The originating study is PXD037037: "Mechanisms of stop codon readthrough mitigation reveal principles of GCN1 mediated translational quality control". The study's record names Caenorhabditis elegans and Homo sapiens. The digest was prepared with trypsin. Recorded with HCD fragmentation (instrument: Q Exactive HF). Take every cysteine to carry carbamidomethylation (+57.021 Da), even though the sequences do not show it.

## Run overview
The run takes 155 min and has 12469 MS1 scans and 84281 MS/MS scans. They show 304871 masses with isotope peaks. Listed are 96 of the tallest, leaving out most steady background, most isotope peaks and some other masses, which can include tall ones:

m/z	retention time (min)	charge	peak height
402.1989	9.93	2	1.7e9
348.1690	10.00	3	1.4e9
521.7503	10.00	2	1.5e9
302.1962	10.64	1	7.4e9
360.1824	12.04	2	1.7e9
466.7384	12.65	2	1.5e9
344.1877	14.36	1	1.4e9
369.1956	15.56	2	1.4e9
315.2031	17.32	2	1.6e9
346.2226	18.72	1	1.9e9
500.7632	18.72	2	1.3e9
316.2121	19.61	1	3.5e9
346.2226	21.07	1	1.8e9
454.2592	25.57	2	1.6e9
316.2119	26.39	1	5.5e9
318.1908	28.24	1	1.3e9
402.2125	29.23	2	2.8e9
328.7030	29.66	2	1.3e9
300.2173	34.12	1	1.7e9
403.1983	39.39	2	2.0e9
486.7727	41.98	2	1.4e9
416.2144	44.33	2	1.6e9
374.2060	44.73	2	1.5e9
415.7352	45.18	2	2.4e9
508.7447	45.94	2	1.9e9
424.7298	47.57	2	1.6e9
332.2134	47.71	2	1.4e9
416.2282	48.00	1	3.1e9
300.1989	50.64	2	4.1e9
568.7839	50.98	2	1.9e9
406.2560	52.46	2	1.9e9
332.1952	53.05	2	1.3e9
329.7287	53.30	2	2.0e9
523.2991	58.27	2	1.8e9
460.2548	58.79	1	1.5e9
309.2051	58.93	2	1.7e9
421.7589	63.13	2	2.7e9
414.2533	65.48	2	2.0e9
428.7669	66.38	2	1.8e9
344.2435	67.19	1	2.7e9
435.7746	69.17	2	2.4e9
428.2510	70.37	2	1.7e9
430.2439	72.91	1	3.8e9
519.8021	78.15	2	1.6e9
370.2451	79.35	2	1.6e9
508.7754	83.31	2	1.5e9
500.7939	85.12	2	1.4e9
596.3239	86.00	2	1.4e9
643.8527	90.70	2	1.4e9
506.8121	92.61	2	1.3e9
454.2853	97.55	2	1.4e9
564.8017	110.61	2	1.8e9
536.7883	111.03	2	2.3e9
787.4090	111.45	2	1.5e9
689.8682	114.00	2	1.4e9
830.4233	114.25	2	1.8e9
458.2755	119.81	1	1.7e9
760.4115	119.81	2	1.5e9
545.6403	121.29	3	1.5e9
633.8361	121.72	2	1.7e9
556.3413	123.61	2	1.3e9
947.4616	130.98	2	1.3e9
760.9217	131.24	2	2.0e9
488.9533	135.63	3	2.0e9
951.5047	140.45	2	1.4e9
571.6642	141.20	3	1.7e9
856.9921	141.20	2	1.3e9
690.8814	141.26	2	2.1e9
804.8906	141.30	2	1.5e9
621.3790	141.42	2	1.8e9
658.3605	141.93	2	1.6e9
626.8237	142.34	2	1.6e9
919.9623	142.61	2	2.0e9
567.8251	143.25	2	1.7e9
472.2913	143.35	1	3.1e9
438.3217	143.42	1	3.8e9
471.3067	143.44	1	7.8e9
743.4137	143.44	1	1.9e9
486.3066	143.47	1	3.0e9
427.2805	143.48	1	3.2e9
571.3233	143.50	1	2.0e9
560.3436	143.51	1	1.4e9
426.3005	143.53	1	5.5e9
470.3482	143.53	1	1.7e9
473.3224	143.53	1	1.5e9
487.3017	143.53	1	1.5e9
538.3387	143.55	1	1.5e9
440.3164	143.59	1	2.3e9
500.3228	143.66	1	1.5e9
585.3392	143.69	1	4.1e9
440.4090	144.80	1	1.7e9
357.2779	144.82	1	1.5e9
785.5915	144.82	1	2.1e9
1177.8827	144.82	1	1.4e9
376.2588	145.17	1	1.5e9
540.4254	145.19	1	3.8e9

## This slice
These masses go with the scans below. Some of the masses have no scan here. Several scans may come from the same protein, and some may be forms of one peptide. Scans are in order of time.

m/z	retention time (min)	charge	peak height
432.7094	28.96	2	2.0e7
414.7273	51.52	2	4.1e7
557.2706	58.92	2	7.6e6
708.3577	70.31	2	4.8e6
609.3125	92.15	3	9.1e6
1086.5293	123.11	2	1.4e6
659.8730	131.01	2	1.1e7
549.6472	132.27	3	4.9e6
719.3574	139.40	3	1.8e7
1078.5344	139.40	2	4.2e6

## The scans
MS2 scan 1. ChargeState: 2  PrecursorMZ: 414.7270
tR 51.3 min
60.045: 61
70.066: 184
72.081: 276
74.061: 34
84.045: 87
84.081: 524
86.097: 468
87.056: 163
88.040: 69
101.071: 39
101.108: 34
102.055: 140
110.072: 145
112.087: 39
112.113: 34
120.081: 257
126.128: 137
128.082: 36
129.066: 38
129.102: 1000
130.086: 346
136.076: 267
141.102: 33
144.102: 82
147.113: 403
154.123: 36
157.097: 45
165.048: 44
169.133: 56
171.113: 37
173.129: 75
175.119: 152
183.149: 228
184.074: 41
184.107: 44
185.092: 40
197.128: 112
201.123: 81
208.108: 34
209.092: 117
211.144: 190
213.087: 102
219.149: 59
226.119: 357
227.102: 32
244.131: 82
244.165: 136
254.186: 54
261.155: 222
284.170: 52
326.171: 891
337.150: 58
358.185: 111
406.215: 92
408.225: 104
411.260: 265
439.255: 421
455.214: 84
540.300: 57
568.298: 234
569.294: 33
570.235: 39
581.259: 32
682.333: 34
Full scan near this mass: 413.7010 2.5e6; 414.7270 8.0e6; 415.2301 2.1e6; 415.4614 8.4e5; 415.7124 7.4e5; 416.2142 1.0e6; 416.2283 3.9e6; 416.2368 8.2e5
Peptide call: unknown

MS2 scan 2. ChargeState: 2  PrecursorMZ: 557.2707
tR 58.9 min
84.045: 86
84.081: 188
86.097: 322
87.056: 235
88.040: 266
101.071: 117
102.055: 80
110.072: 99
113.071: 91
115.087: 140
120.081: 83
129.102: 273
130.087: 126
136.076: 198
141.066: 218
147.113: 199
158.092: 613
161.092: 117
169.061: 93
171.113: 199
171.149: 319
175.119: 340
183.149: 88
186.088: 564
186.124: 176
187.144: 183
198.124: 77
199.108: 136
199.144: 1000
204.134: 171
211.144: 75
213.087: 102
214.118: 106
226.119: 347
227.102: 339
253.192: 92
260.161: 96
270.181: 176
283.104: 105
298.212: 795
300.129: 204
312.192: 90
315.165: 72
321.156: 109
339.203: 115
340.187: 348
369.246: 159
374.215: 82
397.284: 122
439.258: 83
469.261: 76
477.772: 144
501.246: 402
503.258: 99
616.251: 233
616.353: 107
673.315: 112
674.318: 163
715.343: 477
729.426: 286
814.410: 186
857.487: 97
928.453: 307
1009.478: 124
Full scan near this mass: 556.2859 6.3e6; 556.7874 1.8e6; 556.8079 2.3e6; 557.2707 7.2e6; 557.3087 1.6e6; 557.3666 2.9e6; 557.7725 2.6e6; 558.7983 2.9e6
Peptide call: NANVVDYYR
ID confidence: 0.99
Also possible: none
Identified fragments:
84.045: 86 unknown
84.081: 188 unknown
86.097: 322 unknown
87.056: 235 a1
88.040: 266 immonium D
101.071: 117 unknown
102.055: 80 unknown
110.072: 99 unknown
113.071: 91 unknown
115.087: 140 unknown
120.081: 83 unknown
129.102: 273 unknown
130.087: 126 unknown
136.076: 198 immonium Y
141.066: 218 unknown
147.113: 199 unknown
158.092: 613 a2
161.092: 117 unknown
169.061: 93 b2-NH3
171.113: 199 unknown
171.149: 319 unknown
175.119: 340 y1
183.149: 88 unknown
186.088: 564 b2
186.124: 176 unknown
187.144: 183 unknown
198.124: 77 unknown
199.108: 136 unknown
199.144: 1000 unknown
204.134: 171 unknown
211.144: 75 unknown
213.087: 102 unknown
214.118: 106 unknown
226.119: 347 unknown
227.102: 339 unknown
253.192: 92 unknown
260.161: 96 unknown
270.181: 176 unknown
283.104: 105 b3-NH3
298.212: 795 unknown
300.129: 204 b3
312.192: 90 unknown
315.165: 72 unknown
321.156: 109 y2-NH3
339.203: 115 unknown
340.187: 348 unknown
369.246: 159 unknown
374.215: 82 unknown
397.284: 122 unknown
439.258: 83 unknown
469.261: 76 unknown
477.772: 144 unknown
501.246: 402 y3
503.258: 99 unknown
616.251: 233 unknown
616.353: 107 unknown
673.315: 112 unknown
674.318: 163 unknown
715.343: 477 y5
729.426: 286 unknown
814.410: 186 y6
857.487: 97 unknown
928.453: 307 y7
1009.478: 124 unknown

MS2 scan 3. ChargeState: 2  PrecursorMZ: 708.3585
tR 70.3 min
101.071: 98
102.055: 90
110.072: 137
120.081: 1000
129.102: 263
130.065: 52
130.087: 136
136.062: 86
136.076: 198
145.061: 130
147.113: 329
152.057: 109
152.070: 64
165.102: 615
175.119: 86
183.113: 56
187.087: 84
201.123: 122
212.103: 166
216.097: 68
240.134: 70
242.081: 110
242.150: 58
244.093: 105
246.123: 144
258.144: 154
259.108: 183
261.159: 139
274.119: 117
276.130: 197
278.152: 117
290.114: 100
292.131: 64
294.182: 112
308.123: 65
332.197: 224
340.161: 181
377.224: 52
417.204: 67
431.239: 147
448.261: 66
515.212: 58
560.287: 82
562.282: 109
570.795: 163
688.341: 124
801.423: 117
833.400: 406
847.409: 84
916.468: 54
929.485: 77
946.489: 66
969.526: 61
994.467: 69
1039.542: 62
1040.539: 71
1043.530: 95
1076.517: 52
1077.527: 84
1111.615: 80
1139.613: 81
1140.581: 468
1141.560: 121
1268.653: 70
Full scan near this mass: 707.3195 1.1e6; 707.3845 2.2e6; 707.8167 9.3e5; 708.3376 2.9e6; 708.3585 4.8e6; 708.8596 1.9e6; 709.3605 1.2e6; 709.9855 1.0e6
Peptide call: FQPNQIQEHFK
ID confidence: 0.99
Also possible: none
Identified fragments:
101.071: 98 immonium Q
102.055: 90 immonium E
110.072: 137 immonium H
120.081: 1000 immonium F
129.102: 263 y1-H2O
130.065: 52 unknown
130.087: 136 y1-NH3
136.062: 86 unknown
136.076: 198 unknown
145.061: 130 unknown
147.113: 329 y1
152.057: 109 unknown
152.070: 64 unknown
165.102: 615 unknown
175.119: 86 unknown
183.113: 56 unknown
187.087: 84 unknown
201.123: 122 unknown
212.103: 166 unknown
216.097: 68 unknown
240.134: 70 unknown
242.081: 110 unknown
242.150: 58 unknown
244.093: 105 unknown
246.123: 144 unknown
258.144: 154 unknown
259.108: 183 b2-NH3
261.159: 139 unknown
274.119: 117 unknown
276.130: 197 b2
278.152: 117 unknown
290.114: 100 unknown
292.131: 64 unknown
294.182: 112 y2
308.123: 65 unknown
332.197: 224 unknown
340.161: 181 int QPN
377.224: 52 unknown
417.204: 67 unknown
431.239: 147 y3
448.261: 66 unknown
515.212: 58 unknown
560.287: 82 y4
562.282: 109 y9-NH3++
570.795: 163 y9++
688.341: 124 y5
801.423: 117 y6
833.400: 406 unknown
847.409: 84 unknown
916.468: 54 unknown
929.485: 77 y7
946.489: 66 unknown
969.526: 61 unknown
994.467: 69 unknown
1039.542: 62 unknown
1040.539: 71 unknown
1043.530: 95 y8
1076.517: 52 unknown
1077.527: 84 unknown
1111.615: 80 unknown
1139.613: 81 unknown
1140.581: 468 y9
1141.560: 121 unknown
1268.653: 70 y10

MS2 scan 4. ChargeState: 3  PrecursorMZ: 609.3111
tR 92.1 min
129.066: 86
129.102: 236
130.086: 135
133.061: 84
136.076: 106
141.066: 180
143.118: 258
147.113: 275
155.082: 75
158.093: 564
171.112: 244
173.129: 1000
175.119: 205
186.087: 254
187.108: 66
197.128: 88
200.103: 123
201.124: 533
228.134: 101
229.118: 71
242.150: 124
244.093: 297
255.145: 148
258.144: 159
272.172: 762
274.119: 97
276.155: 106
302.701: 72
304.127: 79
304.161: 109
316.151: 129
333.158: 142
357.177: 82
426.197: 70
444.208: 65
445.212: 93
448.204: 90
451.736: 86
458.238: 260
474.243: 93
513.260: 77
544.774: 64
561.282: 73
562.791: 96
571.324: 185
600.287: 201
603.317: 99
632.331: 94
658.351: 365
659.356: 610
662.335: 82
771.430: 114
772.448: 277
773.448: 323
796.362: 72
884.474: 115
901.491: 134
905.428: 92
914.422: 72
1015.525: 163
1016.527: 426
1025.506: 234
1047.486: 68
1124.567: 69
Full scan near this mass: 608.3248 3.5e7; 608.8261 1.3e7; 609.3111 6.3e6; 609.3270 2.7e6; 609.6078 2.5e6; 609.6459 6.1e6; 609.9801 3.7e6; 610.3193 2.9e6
Peptide call: NAFGLGAAVGAHQAIGDEK
ID confidence: 0.99
Also possible: none
Identified fragments:
129.066: 86 unknown
129.102: 236 y1-H2O
130.086: 135 y1-NH3
133.061: 84 unknown
136.076: 106 unknown
141.066: 180 unknown
143.118: 258 unknown
147.113: 275 y1
155.082: 75 unknown
158.093: 564 a2
171.112: 244 unknown
173.129: 1000 unknown
175.119: 205 unknown
186.087: 254 b2
187.108: 66 unknown
197.128: 88 unknown
200.103: 123 int GAA
201.124: 533 unknown
228.134: 101 int GLG
229.118: 71 unknown
242.150: 124 int LGA
244.093: 297 unknown
255.145: 148 unknown
258.144: 159 y2-H2O
272.172: 762 unknown
274.119: 97 unknown
276.155: 106 y2
302.701: 72 unknown
304.127: 79 unknown
304.161: 109 unknown
316.151: 129 unknown
333.158: 142 b3
357.177: 82 int AIGD
426.197: 70 unknown
444.208: 65 unknown
445.212: 93 unknown
448.204: 90 y4
451.736: 86 unknown
458.238: 260 unknown
474.243: 93 unknown
513.260: 77 y10++
544.774: 64 unknown
561.282: 73 y5
562.791: 96 y11++
571.324: 185 unknown
600.287: 201 unknown
603.317: 99 p-H2O+++
632.331: 94 y6
658.351: 365 unknown
659.356: 610 unknown
662.335: 82 y14++
771.430: 114 unknown
772.448: 277 unknown
773.448: 323 unknown
796.362: 72 unknown
884.474: 115 unknown
901.491: 134 unknown
905.428: 92 unknown
914.422: 72 unknown
1015.525: 163 unknown
1016.527: 426 unknown
1025.506: 234 y10
1047.486: 68 unknown
1124.567: 69 y11
Apparently also in the isolation window: SLDQLSLGEPR [z=2] - 175.119 is y1, 201.124 is b2, 272.172 is y2, 316.151 is b3, 444.208 is b4, 458.238 is y4, 571.324 is y5, 658.351 is y6

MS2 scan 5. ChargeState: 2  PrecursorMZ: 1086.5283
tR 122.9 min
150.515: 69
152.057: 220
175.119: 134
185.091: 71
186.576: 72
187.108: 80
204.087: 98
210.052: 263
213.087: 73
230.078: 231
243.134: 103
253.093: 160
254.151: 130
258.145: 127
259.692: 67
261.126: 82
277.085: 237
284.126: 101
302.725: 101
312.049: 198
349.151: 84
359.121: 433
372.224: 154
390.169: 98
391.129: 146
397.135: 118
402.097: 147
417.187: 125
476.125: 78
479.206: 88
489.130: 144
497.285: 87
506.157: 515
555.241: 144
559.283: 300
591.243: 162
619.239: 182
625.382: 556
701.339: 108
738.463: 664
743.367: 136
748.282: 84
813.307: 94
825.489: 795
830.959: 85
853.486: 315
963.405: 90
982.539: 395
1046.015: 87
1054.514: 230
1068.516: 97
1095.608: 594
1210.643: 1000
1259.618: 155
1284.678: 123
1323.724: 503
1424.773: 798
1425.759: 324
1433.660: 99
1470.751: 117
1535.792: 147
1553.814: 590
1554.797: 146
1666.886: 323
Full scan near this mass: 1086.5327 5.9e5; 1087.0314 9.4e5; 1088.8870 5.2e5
Peptide call: DNEM(+15.99)LETIDIEDLPRPQK
ID confidence: 0.99
Also possible: none
Identified fragments:
150.515: 69 unknown
152.057: 220 unknown
175.119: 134 unknown
185.091: 71 unknown
186.576: 72 unknown
187.108: 80 unknown
204.087: 98 unknown
210.052: 263 unknown
213.087: 73 unknown
230.078: 231 b2
243.134: 103 int LE
253.093: 160 unknown
254.151: 130 unknown
258.145: 127 y2-NH3
259.692: 67 unknown
261.126: 82 int M(+15.99)L
277.085: 237 int EM(+15.99)
284.126: 101 unknown
302.725: 101 unknown
312.049: 198 unknown
349.151: 84 unknown
359.121: 433 b3
372.224: 154 y3
390.169: 98 int EM(+15.99)L
391.129: 146 int NEM(+15.99)
397.135: 118 unknown
402.097: 147 unknown
417.187: 125 unknown
476.125: 78 unknown
479.206: 88 unknown
489.130: 144 b4-NH3
497.285: 87 unknown
506.157: 515 b4
555.241: 144 b5-CH4SO
559.283: 300 unknown
591.243: 162 a5
619.239: 182 b5
625.382: 556 y5
701.339: 108 unknown
738.463: 664 y6
743.367: 136 unknown
748.282: 84 b6
813.307: 94 unknown
825.489: 795 unknown
830.959: 85 unknown
853.486: 315 y7
963.405: 90 unknown
982.539: 395 y8
1046.015: 87 unknown
1054.514: 230 unknown
1068.516: 97 unknown
1095.608: 594 y9
1210.643: 1000 y10
1259.618: 155 unknown
1284.678: 123 unknown
1323.724: 503 y11
1424.773: 798 y12
1425.759: 324 unknown
1433.660: 99 unknown
1470.751: 117 unknown
1535.792: 147 y13-H2O
1553.814: 590 y13
1554.797: 146 unknown
1666.886: 323 y14

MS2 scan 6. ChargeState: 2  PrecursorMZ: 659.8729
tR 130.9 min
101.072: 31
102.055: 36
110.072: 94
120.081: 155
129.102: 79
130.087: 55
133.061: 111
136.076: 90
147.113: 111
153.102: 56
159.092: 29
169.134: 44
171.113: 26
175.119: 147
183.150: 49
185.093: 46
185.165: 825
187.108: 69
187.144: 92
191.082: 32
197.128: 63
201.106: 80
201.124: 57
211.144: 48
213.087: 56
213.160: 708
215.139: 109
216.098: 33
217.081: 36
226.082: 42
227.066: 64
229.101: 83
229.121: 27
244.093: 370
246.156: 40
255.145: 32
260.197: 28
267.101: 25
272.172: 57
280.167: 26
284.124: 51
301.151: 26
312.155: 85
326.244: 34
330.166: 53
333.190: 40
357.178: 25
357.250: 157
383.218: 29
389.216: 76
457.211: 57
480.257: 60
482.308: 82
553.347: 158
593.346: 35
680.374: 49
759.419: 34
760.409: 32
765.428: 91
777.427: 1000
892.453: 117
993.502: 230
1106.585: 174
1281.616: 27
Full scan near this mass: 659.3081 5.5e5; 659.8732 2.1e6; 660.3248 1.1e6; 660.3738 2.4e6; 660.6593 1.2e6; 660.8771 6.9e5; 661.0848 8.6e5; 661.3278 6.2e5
Peptide call: LVITDPSLFSAR
ID confidence: 0.99
Also possible: none
Identified fragments:
101.072: 31 unknown
102.055: 36 unknown
110.072: 94 unknown
120.081: 155 immonium F
129.102: 79 unknown
130.087: 55 unknown
133.061: 111 unknown
136.076: 90 unknown
147.113: 111 unknown
153.102: 56 unknown
159.092: 29 unknown
169.134: 44 unknown
171.113: 26 unknown
175.119: 147 y1
183.150: 49 unknown
185.093: 46 int PS
185.165: 825 a2
187.108: 69 unknown
187.144: 92 int IT-CO
191.082: 32 unknown
197.128: 63 int IT-H2O
201.106: 80 unknown
201.124: 57 int SL
211.144: 48 unknown
213.087: 56 int DP
213.160: 708 b2
215.139: 109 int IT
216.098: 33 unknown
217.081: 36 int TD
226.082: 42 unknown
227.066: 64 unknown
229.101: 83 unknown
229.121: 27 unknown
244.093: 370 unknown
246.156: 40 y2
255.145: 32 unknown
260.197: 28 unknown
267.101: 25 unknown
272.172: 57 unknown
280.167: 26 unknown
284.124: 51 unknown
301.151: 26 unknown
312.155: 85 int ITD-H2O
326.244: 34 b3
330.166: 53 int ITD
333.190: 40 y3
357.178: 25 unknown
357.250: 157 unknown
383.218: 29 unknown
389.216: 76 y7++
457.211: 57 unknown
480.257: 60 y4
482.308: 82 unknown
553.347: 158 unknown
593.346: 35 y5
680.374: 49 y6
759.419: 34 y7-H2O
760.409: 32 unknown
765.428: 91 unknown
777.427: 1000 y7
892.453: 117 y8
993.502: 230 y9
1106.585: 174 y10
1281.616: 27 unknown

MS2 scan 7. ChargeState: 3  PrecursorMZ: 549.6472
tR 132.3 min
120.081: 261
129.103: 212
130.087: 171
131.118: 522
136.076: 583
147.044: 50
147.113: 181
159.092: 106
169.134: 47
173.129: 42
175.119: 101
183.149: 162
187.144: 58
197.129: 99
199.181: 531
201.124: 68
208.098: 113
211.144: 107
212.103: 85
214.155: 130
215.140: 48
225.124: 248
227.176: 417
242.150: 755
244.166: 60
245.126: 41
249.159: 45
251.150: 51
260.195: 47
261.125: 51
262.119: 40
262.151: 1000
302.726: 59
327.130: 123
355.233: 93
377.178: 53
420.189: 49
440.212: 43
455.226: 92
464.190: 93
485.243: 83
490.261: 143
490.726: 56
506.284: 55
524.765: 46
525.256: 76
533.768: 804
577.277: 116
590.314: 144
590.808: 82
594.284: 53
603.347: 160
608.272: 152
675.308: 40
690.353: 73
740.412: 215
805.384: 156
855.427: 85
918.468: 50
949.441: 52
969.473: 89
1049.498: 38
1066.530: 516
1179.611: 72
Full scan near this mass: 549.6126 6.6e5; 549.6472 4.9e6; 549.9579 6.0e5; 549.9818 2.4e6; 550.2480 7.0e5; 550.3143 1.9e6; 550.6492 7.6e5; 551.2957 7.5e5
Peptide call: LQIILPNDHILDSR
ID confidence: 0.99
Also possible: none
Identified fragments:
120.081: 261 unknown
129.103: 212 unknown
130.087: 171 unknown
131.118: 522 unknown
136.076: 583 unknown
147.044: 50 unknown
147.113: 181 unknown
159.092: 106 unknown
169.134: 47 unknown
173.129: 42 unknown
175.119: 101 y1
183.149: 162 int LP-CO
187.144: 58 unknown
197.129: 99 unknown
199.181: 531 int II-CO
201.124: 68 unknown
208.098: 113 unknown
211.144: 107 int LP
212.103: 85 int PN
214.155: 130 a2
215.140: 48 unknown
225.124: 248 b2-NH3
227.176: 417 int II
242.150: 755 b2
244.166: 60 unknown
245.126: 41 y2-NH3
249.159: 45 unknown
251.150: 51 int HI
260.195: 47 unknown
261.125: 51 unknown
262.119: 40 unknown
262.151: 1000 y2
302.726: 59 unknown
327.130: 123 int PND
355.233: 93 b3
377.178: 53 y3
420.189: 49 unknown
440.212: 43 int LPND
455.226: 92 unknown
464.190: 93 int PNDH
485.243: 83 y8++
490.261: 143 y4
490.726: 56 unknown
506.284: 55 unknown
524.765: 46 y9-H2O++
525.256: 76 y9-NH3++
533.768: 804 y9++
577.277: 116 int PNDHI
590.314: 144 y10++
590.808: 82 unknown
594.284: 53 unknown
603.347: 160 y5
608.272: 152 unknown
675.308: 40 unknown
690.353: 73 int PNDHIL
740.412: 215 y6
805.384: 156 unknown
855.427: 85 y7
918.468: 50 unknown
949.441: 52 unknown
969.473: 89 y8
1049.498: 38 y9-NH3
1066.530: 516 y9
1179.611: 72 y10

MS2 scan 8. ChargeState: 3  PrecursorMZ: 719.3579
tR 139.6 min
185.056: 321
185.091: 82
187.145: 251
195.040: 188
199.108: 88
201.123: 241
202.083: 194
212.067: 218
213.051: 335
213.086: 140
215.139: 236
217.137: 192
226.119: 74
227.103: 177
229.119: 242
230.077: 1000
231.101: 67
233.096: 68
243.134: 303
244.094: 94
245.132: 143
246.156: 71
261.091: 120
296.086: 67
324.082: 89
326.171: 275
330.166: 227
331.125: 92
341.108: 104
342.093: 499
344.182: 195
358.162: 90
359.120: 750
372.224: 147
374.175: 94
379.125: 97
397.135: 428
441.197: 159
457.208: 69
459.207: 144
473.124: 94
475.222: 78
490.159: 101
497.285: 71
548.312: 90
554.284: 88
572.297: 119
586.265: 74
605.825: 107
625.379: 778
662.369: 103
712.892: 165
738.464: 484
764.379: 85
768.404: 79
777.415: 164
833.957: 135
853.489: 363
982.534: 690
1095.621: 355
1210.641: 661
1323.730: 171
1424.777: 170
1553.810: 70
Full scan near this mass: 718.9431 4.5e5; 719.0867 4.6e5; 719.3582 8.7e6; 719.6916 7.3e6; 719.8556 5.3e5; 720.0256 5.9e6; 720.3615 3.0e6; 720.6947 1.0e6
Compared with scan 5, this peptide measures about 15.99 Da lighter. The peaks in common include that scan's y6, y7, y8, y9, y10, y11, y12 and y13. Shifted by that mass: that scan's b4 to 490.159.
Peptide call: DNEMLETIDIEDLPRPQK
ID confidence: 0.99
Also possible: none
Identified fragments:
185.056: 321 unknown
185.091: 82 unknown
187.145: 251 int TI-CO
195.040: 188 unknown
199.108: 88 unknown
201.123: 241 int ID-CO
202.083: 194 a2
212.067: 218 b2-H2O
213.051: 335 b2-NH3
213.086: 140 unknown
215.139: 236 int TI
217.137: 192 int ML-CO
226.119: 74 int PQ
227.103: 177 unknown
229.119: 242 int ID
230.077: 1000 b2
231.101: 67 unknown
233.096: 68 int EM-CO
243.134: 303 int LE
244.094: 94 int NE
245.132: 143 int ML
246.156: 71 unknown
261.091: 120 int EM
296.086: 67 unknown
324.082: 89 unknown
326.171: 275 int DLP
330.166: 227 int TID
331.125: 92 a3
341.108: 104 b3-H2O
342.093: 499 b3-NH3
344.182: 195 int LET
358.162: 90 int DIE
359.120: 750 b3
372.224: 147 y3
374.175: 94 int EML
379.125: 97 unknown
397.135: 428 unknown
441.197: 159 unknown
457.208: 69 unknown
459.207: 144 int ETID
473.124: 94 unknown
475.222: 78 int MLET
490.159: 101 b4
497.285: 71 unknown
548.312: 90 y9++
554.284: 88 unknown
572.297: 119 unknown
586.265: 74 unknown
605.825: 107 y10++
625.379: 778 y5
662.369: 103 y11++
712.892: 165 y12++
738.464: 484 y6
764.379: 85 unknown
768.404: 79 y13-H2O++
777.415: 164 y13++
833.957: 135 y14++
853.489: 363 y7
982.534: 690 y8
1095.621: 355 y9
1210.641: 661 y10
1323.730: 171 y11
1424.777: 170 y12
1553.810: 70 y13

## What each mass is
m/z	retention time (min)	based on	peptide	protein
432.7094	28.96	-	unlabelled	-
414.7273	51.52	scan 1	unlabelled	-
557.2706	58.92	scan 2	NANVVDYYR	VWFA domain-containing protein (Q22482)
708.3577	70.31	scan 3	FQPNQIQEHFK	VWFA domain-containing protein (Q22482)
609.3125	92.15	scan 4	NAFGLGAAVGAHQAIGDEK	VWFA domain-containing protein (Q22482)
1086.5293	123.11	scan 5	DNEM(+15.99)LETIDIEDLPRPQK	coa-3
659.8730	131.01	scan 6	LVITDPSLFSAR	tank-1
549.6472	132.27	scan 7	LQIILPNDHILDSR	VWFA domain-containing protein (Q22482)
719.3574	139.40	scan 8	DNEMLETIDIEDLPRPQK	coa-3
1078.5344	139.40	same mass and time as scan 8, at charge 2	DNEMLETIDIEDLPRPQK	coa-3

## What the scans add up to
- Scans 2, 3, 4 and 7: 4 peptides of VWFA domain-containing protein (CELE_T14B4.3, Q22482). These scans cover residues 19-32, 47-65, 97-107 and 165-173 of its 296 residues.